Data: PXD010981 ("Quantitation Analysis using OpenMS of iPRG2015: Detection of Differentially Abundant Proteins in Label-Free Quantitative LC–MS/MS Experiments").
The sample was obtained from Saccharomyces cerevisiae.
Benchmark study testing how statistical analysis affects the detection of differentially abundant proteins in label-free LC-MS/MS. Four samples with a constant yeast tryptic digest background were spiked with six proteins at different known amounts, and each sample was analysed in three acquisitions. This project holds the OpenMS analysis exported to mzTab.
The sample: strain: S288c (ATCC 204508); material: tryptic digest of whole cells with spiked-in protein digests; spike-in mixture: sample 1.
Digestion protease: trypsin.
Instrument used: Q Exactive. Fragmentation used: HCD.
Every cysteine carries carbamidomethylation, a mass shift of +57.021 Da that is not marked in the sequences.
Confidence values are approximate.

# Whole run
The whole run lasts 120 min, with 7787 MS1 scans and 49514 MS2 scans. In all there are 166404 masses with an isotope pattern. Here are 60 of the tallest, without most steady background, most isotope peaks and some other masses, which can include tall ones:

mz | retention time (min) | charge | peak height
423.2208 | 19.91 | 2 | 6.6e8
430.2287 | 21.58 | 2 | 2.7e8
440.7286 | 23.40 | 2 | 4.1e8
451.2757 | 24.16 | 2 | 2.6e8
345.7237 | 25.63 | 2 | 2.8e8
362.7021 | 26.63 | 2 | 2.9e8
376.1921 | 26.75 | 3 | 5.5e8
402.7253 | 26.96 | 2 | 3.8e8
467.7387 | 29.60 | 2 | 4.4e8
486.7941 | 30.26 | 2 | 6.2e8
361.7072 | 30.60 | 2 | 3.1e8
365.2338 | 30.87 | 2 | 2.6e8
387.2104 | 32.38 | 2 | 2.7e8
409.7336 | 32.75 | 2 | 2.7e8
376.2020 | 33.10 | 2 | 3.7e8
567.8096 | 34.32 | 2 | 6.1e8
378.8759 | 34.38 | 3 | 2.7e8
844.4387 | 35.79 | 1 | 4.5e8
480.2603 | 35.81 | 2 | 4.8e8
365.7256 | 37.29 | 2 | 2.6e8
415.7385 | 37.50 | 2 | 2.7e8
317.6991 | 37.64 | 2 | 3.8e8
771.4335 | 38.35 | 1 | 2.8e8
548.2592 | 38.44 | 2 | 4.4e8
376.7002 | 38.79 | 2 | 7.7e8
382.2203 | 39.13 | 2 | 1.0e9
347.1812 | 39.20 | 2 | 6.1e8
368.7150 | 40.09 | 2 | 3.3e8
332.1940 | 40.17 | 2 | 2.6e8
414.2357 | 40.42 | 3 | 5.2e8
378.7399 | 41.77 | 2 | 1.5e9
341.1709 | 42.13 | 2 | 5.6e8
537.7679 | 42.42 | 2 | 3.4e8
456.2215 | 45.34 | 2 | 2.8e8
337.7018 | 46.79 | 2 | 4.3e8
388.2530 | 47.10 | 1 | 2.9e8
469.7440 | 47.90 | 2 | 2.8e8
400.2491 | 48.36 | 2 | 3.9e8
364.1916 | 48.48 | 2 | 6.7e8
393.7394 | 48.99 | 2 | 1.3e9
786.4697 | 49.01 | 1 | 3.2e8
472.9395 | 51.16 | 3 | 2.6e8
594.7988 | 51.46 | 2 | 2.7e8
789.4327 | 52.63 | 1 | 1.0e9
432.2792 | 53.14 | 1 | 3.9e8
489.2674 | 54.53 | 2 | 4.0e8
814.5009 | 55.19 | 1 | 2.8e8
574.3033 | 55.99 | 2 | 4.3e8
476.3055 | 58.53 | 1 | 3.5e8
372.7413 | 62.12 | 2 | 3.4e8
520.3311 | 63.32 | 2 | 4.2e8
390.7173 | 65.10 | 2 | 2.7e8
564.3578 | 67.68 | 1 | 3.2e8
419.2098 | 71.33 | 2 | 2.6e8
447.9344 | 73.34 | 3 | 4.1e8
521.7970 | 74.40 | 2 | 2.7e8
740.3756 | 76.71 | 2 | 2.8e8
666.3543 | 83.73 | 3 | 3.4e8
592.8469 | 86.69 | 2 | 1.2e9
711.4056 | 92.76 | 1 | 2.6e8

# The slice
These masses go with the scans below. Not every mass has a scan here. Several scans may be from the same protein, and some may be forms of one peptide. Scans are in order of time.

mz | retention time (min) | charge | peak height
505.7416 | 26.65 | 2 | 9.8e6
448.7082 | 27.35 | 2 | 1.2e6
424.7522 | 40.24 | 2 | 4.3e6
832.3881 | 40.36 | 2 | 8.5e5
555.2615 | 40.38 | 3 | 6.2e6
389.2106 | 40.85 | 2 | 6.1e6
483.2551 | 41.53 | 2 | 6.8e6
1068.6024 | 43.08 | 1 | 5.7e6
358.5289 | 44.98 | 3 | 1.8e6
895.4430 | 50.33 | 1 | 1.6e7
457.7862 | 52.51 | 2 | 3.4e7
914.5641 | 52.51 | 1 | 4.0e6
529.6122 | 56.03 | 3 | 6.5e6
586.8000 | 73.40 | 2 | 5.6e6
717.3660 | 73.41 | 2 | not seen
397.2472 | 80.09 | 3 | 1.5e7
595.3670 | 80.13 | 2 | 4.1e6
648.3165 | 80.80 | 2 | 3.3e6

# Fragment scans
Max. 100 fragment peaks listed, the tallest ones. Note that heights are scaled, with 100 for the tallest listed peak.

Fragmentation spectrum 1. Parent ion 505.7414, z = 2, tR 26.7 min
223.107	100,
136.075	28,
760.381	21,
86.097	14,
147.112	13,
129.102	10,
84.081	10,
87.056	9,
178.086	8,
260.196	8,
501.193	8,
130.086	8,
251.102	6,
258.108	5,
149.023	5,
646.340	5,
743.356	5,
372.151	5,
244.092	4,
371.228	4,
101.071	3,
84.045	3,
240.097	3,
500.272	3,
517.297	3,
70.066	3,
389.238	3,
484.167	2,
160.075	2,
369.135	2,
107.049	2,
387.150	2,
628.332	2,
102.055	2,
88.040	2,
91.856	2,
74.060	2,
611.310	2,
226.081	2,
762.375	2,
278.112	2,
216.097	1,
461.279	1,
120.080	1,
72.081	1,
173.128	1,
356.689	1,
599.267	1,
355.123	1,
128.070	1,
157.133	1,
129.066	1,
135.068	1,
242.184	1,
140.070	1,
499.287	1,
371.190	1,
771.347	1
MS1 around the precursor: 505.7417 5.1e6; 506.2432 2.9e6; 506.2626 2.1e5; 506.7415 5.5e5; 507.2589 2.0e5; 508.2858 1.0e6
Possible identities:
- SYNEQEIK (firm)
Protein: RuvB-like protein 2 (RVB2, Q12464)
Peak annotations: y1 = 147.112, y2 = 260.196, y3 = 389.238, y4 = 517.297, y5 = 646.340, y6 = 760.381, b2 = 251.102, y1-H2O = 129.102, y1-NH3 = 130.086, y2-H2O = 242.184, y3-H2O = 371.228, y4-H2O = 499.287, y4-NH3 = 500.272, y5-H2O = 628.332, y6-NH3 = 743.356, a2 = 223.107, int(NE-CO) = 216.097, int(NE-H2O) = 226.081, int(EQ-H2O) = 240.097, int(NE) = 244.092, int(EQ) = 258.108, int(YN) = 278.112, int(QEI) = 371.190, int(NEQ) = 372.151, int(EQE) = 387.150, int(NEQE) = 501.193, imm E-H2O = 84.045, imm K-NH3 = 84.081, imm L/I = 86.097, imm N = 87.056, imm Q = 101.071, imm E = 102.055, imm Y = 136.075

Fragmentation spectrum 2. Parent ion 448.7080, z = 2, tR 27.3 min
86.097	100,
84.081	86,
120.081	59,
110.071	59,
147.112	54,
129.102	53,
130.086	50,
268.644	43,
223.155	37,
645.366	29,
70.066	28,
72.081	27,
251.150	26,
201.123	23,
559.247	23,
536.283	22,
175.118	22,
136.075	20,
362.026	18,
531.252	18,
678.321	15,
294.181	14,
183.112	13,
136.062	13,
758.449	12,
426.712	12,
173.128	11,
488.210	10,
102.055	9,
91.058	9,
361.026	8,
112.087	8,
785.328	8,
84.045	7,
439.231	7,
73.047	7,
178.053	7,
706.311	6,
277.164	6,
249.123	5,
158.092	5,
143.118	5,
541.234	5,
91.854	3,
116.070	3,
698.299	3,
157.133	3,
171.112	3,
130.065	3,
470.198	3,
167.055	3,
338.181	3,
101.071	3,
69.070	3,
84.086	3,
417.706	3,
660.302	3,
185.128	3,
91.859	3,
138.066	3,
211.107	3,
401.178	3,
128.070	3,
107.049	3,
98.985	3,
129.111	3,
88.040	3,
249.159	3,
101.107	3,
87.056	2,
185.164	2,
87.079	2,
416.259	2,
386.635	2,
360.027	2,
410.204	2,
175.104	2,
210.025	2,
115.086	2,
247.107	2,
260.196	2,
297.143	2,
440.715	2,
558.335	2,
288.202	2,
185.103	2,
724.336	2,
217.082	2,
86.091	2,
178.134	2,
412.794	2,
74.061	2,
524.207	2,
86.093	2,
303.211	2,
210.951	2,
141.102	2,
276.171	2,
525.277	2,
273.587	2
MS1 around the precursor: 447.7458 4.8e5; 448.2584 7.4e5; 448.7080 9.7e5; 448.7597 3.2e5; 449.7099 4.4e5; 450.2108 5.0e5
Possible identities:
- SIDENYR (tentative)
Protein: Cytochrome B pre-mRNA-processing protein 1 (CBP1, P07252), if the peptide is right
Peak annotations: y1 = 175.118, y2 = 338.181, b2 = 201.123, b5 = 559.247, y1-NH3 = 158.092, b2-H2O = 183.112, b5-H2O = 541.234, a2 = 173.128, imm E-H2O = 84.045, imm L/I = 86.097, imm N = 87.056, imm D = 88.040, imm E = 102.055, imm R-NH3 = 112.087, imm Y = 136.075
Probably co-isolated: HLSAAGAIR (2+), giving b2 = 251.150, y2 = 288.202, y4 = 416.259, y6 = 558.335, y7 = 645.366, y8 = 758.449

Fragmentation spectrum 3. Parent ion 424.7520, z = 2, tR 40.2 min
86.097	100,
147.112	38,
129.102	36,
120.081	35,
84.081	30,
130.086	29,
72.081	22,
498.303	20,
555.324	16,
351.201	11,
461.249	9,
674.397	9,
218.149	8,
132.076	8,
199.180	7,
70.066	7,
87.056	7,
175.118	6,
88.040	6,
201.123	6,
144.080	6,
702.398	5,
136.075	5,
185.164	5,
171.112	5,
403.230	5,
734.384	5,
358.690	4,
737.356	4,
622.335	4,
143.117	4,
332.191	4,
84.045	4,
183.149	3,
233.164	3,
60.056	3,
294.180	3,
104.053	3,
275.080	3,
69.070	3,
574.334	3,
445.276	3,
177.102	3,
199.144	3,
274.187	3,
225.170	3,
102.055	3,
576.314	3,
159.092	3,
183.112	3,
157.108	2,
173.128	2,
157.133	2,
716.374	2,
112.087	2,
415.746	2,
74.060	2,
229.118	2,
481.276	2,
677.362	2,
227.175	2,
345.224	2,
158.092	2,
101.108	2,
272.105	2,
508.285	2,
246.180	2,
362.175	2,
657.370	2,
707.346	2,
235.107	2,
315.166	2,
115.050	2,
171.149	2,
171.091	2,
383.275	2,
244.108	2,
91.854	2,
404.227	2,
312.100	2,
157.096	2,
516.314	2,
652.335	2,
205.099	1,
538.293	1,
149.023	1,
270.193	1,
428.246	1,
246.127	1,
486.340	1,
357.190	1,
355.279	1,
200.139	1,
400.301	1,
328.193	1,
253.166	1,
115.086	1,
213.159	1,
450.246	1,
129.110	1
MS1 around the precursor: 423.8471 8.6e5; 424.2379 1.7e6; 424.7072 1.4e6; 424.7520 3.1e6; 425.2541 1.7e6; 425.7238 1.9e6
Possible identities:
- RIIDGFK (firm)
Protein: Proliferating cell nuclear antigen (POL30, P15873)
Peak annotations: y1 = 147.112, y2 = 294.180, y3 = 351.201, b2 = 270.193, b3 = 383.275, b4 = 498.303, b5 = 555.324, b6 = 702.398, y1-H2O = 129.102, y1-NH3 = 130.086, b2-NH3 = 253.166, b4-NH3 = 481.276, b5-NH3 = 538.293, a3 = 355.279, a6 = 674.397, p-H2O^2 = 415.746, int(II-CO) = 199.180, int(ID-CO) = 201.123, int(II) = 227.175, int(ID) = 229.118, imm K-NH3 = 84.081, imm L/I = 86.097, imm D = 88.040, imm K = 101.108, imm R-NH3 = 112.087, imm F = 120.081

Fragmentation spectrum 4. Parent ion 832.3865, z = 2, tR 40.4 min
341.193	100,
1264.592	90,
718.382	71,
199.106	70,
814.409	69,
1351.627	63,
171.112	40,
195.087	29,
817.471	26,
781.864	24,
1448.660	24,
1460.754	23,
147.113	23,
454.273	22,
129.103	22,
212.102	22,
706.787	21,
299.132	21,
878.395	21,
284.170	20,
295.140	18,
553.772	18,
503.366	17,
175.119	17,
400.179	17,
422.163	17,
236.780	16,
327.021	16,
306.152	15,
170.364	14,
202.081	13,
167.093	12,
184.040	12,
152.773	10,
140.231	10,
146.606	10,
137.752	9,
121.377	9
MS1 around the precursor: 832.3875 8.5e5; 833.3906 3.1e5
Possible identities:
- TPNSGTCEVTYIGHK (firm)
Protein: General transcriptional corepressor TUP1 (TUP1, P16649)
Peak annotations: y1 = 147.113, y2 = 284.170, y3 = 341.193, y4 = 454.273, y6 = 718.382, y9^2 = 553.772, y11 = 1264.592, y12 = 1351.627, y14^2 = 781.864, b2 = 199.106, b4 = 400.179, y1-H2O = 129.103, y13-NH3 = 1448.660, b3-H2O = 295.140, a2 = 171.112, int(GH-CO) = 167.093, int(GH) = 195.087, int(NS) = 202.081, int(PN) = 212.102, int(PNS) = 299.132

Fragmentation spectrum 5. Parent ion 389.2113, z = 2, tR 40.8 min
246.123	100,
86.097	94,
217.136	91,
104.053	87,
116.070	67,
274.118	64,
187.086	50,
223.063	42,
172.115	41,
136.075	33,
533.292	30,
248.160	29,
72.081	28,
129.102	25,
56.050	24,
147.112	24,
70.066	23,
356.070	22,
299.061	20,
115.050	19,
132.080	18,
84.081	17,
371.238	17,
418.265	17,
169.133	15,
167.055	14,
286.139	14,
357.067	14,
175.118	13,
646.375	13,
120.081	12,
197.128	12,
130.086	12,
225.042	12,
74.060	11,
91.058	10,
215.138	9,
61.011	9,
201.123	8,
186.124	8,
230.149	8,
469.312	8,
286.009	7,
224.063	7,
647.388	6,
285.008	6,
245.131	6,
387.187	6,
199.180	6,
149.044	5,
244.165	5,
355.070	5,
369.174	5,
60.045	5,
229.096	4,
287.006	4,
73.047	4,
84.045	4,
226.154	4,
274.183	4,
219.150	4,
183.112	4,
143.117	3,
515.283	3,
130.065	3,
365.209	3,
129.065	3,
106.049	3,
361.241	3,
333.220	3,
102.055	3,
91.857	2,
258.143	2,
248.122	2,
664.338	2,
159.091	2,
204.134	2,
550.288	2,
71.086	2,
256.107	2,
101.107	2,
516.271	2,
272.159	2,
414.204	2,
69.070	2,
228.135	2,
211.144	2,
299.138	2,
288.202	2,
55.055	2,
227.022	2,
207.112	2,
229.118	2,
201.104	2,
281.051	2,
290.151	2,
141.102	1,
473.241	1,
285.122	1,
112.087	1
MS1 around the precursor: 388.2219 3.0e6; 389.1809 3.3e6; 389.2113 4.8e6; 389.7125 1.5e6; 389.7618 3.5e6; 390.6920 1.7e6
Possible identities:
- MIDGLTK (firm)
Protein: RuvB-like protein 2 (RVB2, Q12464)
Peak annotations: y1 = 147.112, y2 = 248.160, y3 = 361.241, y4 = 418.265, y5 = 533.292, y6 = 646.375, b2 = 245.131, y1-H2O = 129.102, y1-NH3 = 130.086, y2-H2O = 230.149, y4-NH3^2 = 201.123, y5-H2O = 515.283, y5-H2O^2 = 258.143, a2 = 217.136, int(GLT) = 272.159, int(IDG) = 286.139, int(DGLT) = 387.187, imm T = 74.060, imm K-NH3 = 84.081, imm L/I = 86.097, imm K = 101.107, imm M = 104.053

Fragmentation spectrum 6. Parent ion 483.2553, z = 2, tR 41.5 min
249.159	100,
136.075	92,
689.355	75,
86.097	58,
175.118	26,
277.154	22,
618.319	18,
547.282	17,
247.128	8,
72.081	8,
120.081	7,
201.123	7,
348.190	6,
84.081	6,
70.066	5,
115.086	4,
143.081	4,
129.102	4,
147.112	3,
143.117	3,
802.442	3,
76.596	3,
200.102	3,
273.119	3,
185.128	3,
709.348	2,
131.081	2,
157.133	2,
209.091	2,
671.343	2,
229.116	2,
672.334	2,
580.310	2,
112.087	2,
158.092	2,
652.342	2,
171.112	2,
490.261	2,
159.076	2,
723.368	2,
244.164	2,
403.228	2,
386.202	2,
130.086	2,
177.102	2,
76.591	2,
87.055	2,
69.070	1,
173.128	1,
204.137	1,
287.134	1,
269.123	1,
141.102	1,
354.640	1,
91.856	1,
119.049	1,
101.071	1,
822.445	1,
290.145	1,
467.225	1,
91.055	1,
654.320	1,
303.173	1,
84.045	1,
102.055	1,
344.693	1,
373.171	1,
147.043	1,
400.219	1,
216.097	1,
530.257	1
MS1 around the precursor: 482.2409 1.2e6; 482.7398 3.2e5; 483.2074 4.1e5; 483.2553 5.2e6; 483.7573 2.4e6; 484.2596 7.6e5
Possible identities:
- YIAAGSLDR (firm)
Protein: General transcriptional corepressor TUP1 (TUP1, P16649)
Peak annotations: y1 = 175.118, y2 = 290.145, y3 = 403.228, y4 = 490.261, y5 = 547.282, y6 = 618.319, y7 = 689.355, y8 = 802.442, b2 = 277.154, b3 = 348.190, y1-NH3 = 158.092, y2-NH3 = 273.119, y3-NH3 = 386.202, y5-NH3 = 530.257, y7-H2O = 671.343, y7-NH3 = 672.334, a2 = 249.159, int(AA-CO) = 115.086, int(AA) = 143.081, int(IA-CO) = 157.133, int(SL-CO) = 173.128, int(IA) = 185.128, int(AAG) = 200.102, int(SL) = 201.123, int(AGS) = 216.097, int(LD) = 229.116, int(AAGS) = 287.134, int(GSLD) = 373.171, imm L/I = 86.097, imm R-NH3 = 112.087, imm Y = 136.075

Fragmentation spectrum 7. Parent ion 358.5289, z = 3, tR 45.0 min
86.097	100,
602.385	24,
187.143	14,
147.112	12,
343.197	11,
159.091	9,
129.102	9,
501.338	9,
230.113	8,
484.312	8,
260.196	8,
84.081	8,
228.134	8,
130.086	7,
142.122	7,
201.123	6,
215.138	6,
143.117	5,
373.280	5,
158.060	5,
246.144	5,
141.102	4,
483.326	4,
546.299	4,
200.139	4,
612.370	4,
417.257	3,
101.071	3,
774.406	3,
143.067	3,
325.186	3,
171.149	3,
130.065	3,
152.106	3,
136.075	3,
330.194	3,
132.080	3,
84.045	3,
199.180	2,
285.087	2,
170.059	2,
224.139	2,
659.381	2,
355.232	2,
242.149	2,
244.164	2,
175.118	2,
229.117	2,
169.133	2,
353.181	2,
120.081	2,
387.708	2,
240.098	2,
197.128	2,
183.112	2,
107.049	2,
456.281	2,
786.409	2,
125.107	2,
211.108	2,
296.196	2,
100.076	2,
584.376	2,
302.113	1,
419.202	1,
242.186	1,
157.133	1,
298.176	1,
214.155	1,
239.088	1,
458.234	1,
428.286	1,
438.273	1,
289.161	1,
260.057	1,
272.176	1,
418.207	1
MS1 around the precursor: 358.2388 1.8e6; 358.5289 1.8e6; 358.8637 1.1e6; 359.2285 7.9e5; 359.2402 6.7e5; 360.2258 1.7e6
Possible identities:
- IWDIENRK (firm)
Protein: General transcriptional corepressor TUP1 (TUP1, P16649)
Peak annotations: y1 = 147.112, y3 = 417.257, y4 = 546.299, y5 = 659.381, y5^2 = 330.194, y6 = 774.406, y6^2 = 387.708, y1-H2O = 129.102, y1-NH3 = 130.086, a2 = 272.176, imm E-H2O = 84.045, imm K-NH3 = 84.081, imm L/I = 86.097, imm W = 159.091

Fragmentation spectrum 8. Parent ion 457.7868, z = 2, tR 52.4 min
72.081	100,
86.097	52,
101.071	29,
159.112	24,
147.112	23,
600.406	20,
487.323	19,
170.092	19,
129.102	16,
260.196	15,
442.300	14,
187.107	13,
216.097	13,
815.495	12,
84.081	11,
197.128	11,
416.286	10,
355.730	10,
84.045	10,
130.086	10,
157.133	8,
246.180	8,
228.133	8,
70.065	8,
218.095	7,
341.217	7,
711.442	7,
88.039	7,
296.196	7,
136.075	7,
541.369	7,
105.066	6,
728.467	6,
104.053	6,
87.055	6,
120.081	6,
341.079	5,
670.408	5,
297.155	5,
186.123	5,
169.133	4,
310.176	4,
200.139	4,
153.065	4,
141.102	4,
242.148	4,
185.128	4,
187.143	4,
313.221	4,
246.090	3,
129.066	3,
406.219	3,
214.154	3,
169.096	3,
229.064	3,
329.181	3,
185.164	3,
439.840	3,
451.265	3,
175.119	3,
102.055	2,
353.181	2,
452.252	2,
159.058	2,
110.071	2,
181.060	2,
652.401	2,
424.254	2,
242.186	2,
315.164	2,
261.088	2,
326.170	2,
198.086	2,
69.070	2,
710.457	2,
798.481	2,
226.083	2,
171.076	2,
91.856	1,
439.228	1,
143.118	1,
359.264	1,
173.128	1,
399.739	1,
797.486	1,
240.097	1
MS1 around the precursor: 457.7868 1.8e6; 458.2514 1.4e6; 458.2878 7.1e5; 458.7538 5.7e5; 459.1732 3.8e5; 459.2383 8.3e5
Possible identities:
- VSQIAGVLK (firm)
Protein: Acetyl-coenzyme A synthetase 2 (ACS2, P52910)
Peak annotations: y1 = 147.112, y2 = 260.196, y3 = 359.264, y4 = 416.286, y5 = 487.323, y6 = 600.406, y7 = 728.467, y8 = 815.495, b2 = 187.107, b3 = 315.164, y1-H2O = 129.102, y1-NH3 = 130.086, y2-H2O = 242.186, y7-NH3 = 711.442, y8-H2O = 797.486, y8-NH3^2 = 399.739, b2-H2O = 169.096, b3-H2O = 297.155, a2 = 159.112, int(AG) = 129.066, int(IA-CO) = 157.133, int(IA) = 185.128, int(SQ-H2O) = 198.086, int(QI-CO) = 214.154, int(SQ) = 216.097, int(AGV) = 228.133, int(QI) = 242.148, int(SQI) = 329.181, int(IAGV) = 341.217, imm V = 72.081, imm Q-NH3 = 84.045, imm K-NH3 = 84.081, imm L/I = 86.097, imm Q = 101.071

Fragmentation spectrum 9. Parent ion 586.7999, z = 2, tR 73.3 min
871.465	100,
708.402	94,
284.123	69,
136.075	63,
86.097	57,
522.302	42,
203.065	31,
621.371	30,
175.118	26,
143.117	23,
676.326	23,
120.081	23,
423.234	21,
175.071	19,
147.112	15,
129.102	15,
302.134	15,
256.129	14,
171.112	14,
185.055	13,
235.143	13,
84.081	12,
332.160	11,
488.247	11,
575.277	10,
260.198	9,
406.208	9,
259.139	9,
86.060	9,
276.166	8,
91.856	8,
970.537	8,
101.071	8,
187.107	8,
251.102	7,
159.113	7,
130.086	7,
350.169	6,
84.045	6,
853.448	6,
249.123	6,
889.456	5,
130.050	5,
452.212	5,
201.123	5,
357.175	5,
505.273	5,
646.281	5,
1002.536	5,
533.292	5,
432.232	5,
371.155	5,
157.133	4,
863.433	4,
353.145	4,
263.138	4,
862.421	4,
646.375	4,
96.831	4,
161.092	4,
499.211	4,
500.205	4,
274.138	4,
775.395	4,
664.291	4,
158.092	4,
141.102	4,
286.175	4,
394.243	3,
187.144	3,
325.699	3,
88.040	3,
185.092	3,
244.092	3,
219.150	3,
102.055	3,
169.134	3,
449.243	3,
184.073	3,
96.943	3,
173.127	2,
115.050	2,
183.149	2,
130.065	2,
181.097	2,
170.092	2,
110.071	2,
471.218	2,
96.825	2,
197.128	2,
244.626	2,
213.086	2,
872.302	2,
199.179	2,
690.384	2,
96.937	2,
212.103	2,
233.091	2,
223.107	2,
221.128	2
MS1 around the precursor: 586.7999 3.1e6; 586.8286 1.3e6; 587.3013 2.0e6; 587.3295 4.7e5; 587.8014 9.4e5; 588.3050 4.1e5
Possible identities:
- DSVYSVVFTR (firm)
Protein: General transcriptional corepressor TUP1 (TUP1, P16649)
Peak annotations: y1 = 175.118, y2 = 276.166, y3 = 423.234, y4 = 522.302, y5 = 621.371, y6 = 708.402, y7 = 871.465, y8 = 970.537, b2 = 203.065, b3 = 302.134, y1-NH3 = 158.092, y2-NH3 = 259.139, y3-NH3 = 406.208, y4-NH3 = 505.273, y7-H2O = 853.448, b2-H2O = 185.055, b3-H2O = 284.123, a1 = 88.040, a2 = 175.071, a3 = 274.138, int(SV-CO) = 159.113, int(SV) = 187.107, int(FT-CO) = 221.128, int(YS-CO) = 223.107, int(YS-H2O) = 233.091, int(VY-CO) = 235.143, int(FT) = 249.123, int(YS) = 251.102, int(VY) = 263.138, int(SVV) = 286.175, int(SVY-H2O) = 332.160, int(SVY) = 350.169, imm F = 120.081, imm Y = 136.075

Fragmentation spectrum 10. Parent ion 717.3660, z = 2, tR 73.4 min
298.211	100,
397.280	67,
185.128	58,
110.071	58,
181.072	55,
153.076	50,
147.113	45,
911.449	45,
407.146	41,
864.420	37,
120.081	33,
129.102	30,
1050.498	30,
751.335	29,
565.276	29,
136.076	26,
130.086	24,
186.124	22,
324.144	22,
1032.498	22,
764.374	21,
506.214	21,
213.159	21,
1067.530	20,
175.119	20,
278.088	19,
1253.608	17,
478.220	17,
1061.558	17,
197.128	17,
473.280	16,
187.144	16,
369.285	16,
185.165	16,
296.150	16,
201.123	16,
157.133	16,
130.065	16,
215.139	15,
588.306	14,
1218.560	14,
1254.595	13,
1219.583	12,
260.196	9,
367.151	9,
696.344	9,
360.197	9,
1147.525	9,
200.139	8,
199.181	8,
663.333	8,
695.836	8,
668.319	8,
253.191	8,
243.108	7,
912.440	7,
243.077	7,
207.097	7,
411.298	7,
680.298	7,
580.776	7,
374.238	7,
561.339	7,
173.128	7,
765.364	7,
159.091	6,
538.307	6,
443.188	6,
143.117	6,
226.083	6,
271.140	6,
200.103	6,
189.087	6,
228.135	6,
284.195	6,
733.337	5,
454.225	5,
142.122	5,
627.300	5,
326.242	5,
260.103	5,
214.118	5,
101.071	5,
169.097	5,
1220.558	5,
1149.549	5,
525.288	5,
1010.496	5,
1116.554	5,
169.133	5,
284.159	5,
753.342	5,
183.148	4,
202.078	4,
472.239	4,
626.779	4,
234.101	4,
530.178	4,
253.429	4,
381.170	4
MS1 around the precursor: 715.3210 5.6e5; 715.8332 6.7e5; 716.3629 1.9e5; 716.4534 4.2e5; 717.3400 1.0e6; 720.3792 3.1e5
Possible identities:
- LAAQWLADGTMTR (good)
Protein: Uncharacterized protein YFR018C (YFR018C, P43599)
Peak annotations: y1 = 175.119, y5 = 565.276, y6 = 680.298, y7 = 751.335, y8 = 864.420, y9 = 1050.498, b2 = 185.128, y7-H2O = 733.337, y9-H2O = 1032.498, y10-H2O^2 = 580.776, b10-NH3 = 1010.496, a2 = 157.133, imm Q = 101.071, imm W = 159.091

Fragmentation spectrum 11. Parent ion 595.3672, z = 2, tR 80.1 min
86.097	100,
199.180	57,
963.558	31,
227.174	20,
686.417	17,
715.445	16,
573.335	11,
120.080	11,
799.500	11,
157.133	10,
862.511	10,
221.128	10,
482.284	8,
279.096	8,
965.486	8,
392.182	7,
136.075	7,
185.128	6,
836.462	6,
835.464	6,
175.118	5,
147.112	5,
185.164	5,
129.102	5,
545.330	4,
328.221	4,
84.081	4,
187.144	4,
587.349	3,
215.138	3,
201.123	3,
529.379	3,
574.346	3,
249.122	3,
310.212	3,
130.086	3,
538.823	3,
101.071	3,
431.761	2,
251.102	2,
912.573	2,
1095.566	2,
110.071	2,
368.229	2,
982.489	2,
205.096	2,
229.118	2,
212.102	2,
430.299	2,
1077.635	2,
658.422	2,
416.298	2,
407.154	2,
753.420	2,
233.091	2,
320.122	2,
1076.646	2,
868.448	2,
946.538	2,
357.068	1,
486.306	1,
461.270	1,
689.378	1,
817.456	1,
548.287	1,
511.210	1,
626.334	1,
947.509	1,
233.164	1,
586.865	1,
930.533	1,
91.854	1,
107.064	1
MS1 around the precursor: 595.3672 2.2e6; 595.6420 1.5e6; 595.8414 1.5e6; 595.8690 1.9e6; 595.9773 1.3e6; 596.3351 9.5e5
Possible identities:
- IITFGELLRK (firm)
Protein: Acetyl-coenzyme A synthetase 2 (ACS2, P52910)
Peak annotations: y1 = 147.112, y3 = 416.298, y4 = 529.379, y5 = 658.422, y6 = 715.445, y7 = 862.511, y7^2 = 431.761, y8 = 963.558, y8^2 = 482.284, y9 = 1076.646, y9^2 = 538.823, b2 = 227.174, b3 = 328.221, y1-H2O = 129.102, y1-NH3 = 130.086, y8-NH3 = 946.538, b3-H2O = 310.212, a2 = 199.180, int(IT-CO) = 187.144, int(FG) = 205.096, int(IT) = 215.138, int(TF-CO) = 221.128, int(TF) = 249.122, imm K-NH3 = 84.081, imm L/I = 86.097, imm F = 120.080
Probably co-isolated: YDIIISTPLR (2+), giving y1 = 175.118, b2 = 279.096, b3 = 392.182, y5 = 573.335, y6 = 686.417, y7 = 799.500

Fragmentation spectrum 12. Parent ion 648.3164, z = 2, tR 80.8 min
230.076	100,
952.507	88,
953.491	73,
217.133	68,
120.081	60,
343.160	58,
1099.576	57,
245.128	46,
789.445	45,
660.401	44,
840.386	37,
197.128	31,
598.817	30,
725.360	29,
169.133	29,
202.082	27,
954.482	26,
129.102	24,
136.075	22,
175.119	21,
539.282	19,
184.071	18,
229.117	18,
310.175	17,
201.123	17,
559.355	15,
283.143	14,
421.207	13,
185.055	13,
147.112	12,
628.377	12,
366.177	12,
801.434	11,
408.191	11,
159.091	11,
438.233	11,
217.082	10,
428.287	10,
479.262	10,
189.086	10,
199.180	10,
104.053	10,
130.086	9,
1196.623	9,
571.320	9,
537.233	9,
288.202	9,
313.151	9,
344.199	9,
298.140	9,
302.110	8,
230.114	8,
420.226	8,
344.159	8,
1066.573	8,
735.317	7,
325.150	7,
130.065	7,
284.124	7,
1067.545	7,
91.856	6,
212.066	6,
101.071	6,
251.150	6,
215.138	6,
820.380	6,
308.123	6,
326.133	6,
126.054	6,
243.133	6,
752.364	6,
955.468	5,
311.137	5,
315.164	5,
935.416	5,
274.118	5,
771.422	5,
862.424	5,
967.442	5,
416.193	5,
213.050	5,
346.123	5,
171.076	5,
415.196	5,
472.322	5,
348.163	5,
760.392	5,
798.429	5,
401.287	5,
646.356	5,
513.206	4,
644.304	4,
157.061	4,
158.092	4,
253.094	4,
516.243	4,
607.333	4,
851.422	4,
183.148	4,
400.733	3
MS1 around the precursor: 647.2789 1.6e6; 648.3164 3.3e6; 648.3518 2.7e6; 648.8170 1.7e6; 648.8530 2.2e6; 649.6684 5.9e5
Possible identities:
- NDILDWTQYK (firm)
Protein: Glutamate 5-kinase (PRO1, P32264)
Peak annotations: y1 = 147.112, y2 = 310.175, y3 = 438.233, y4 = 539.282, y5 = 725.360, y6 = 840.386, b2 = 230.076, b3 = 343.160, y1-H2O = 129.102, y1-NH3 = 130.086, y3-H2O = 420.226, y3-NH3 = 421.207, b2-H2O = 212.066, b2-NH3 = 213.050, b3-H2O = 325.150, b3-NH3 = 326.133, a2 = 202.082, a3 = 315.164, int(LDW) = 415.196, int(WTQ) = 416.193, int(LDWT) = 516.243, imm Q = 101.071, imm Y = 136.075, imm W = 159.091

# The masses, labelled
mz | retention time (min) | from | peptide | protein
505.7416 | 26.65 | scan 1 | SYNEQEIK | RVB2
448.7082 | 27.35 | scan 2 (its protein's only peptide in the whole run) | SIDENYR (uncertain) | CBP1, if the peptide is right (rests on one peptide)
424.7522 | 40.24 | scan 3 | RIIDGFK | POL30
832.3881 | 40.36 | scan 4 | TPNSGTCEVTYIGHK | TUP1
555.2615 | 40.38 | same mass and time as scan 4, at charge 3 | TPNSGTCEVTYIGHK | TUP1
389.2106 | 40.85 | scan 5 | MIDGLTK | RVB2
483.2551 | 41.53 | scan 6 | YIAAGSLDR | TUP1
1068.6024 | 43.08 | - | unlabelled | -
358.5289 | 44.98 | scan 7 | IWDIENRK | TUP1
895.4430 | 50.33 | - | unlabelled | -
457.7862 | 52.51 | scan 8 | VSQIAGVLK | ACS2
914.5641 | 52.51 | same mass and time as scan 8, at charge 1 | VSQIAGVLK | ACS2
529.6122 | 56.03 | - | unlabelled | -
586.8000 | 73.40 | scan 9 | DSVYSVVFTR | TUP1
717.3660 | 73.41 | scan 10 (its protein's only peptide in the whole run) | LAAQWLADGTMTR | YFR018C (rests on one peptide)
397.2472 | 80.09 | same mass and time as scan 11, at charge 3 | IITFGELLRK | ACS2
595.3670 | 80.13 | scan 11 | IITFGELLRK | ACS2
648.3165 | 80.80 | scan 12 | NDILDWTQYK | PRO1

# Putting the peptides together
- Scans 1 and 5: 2 peptides of RuvB-like protein 2 (RVB2, Q12464). These scans cover residues 175-181 and 358-365 of its 471 residues.
- Scans 4, 6, 7 and 9: 4 peptides of General transcriptional corepressor TUP1 (TUP1, P16649). These scans cover residues 469-476, 541-549, 577-586 and 616-630 of its 713 residues.
- Scans 8 and 11: 2 peptides of Acetyl-coenzyme A synthetase 2 (ACS2, P52910). These scans cover residues 122-140 of its 683 residues.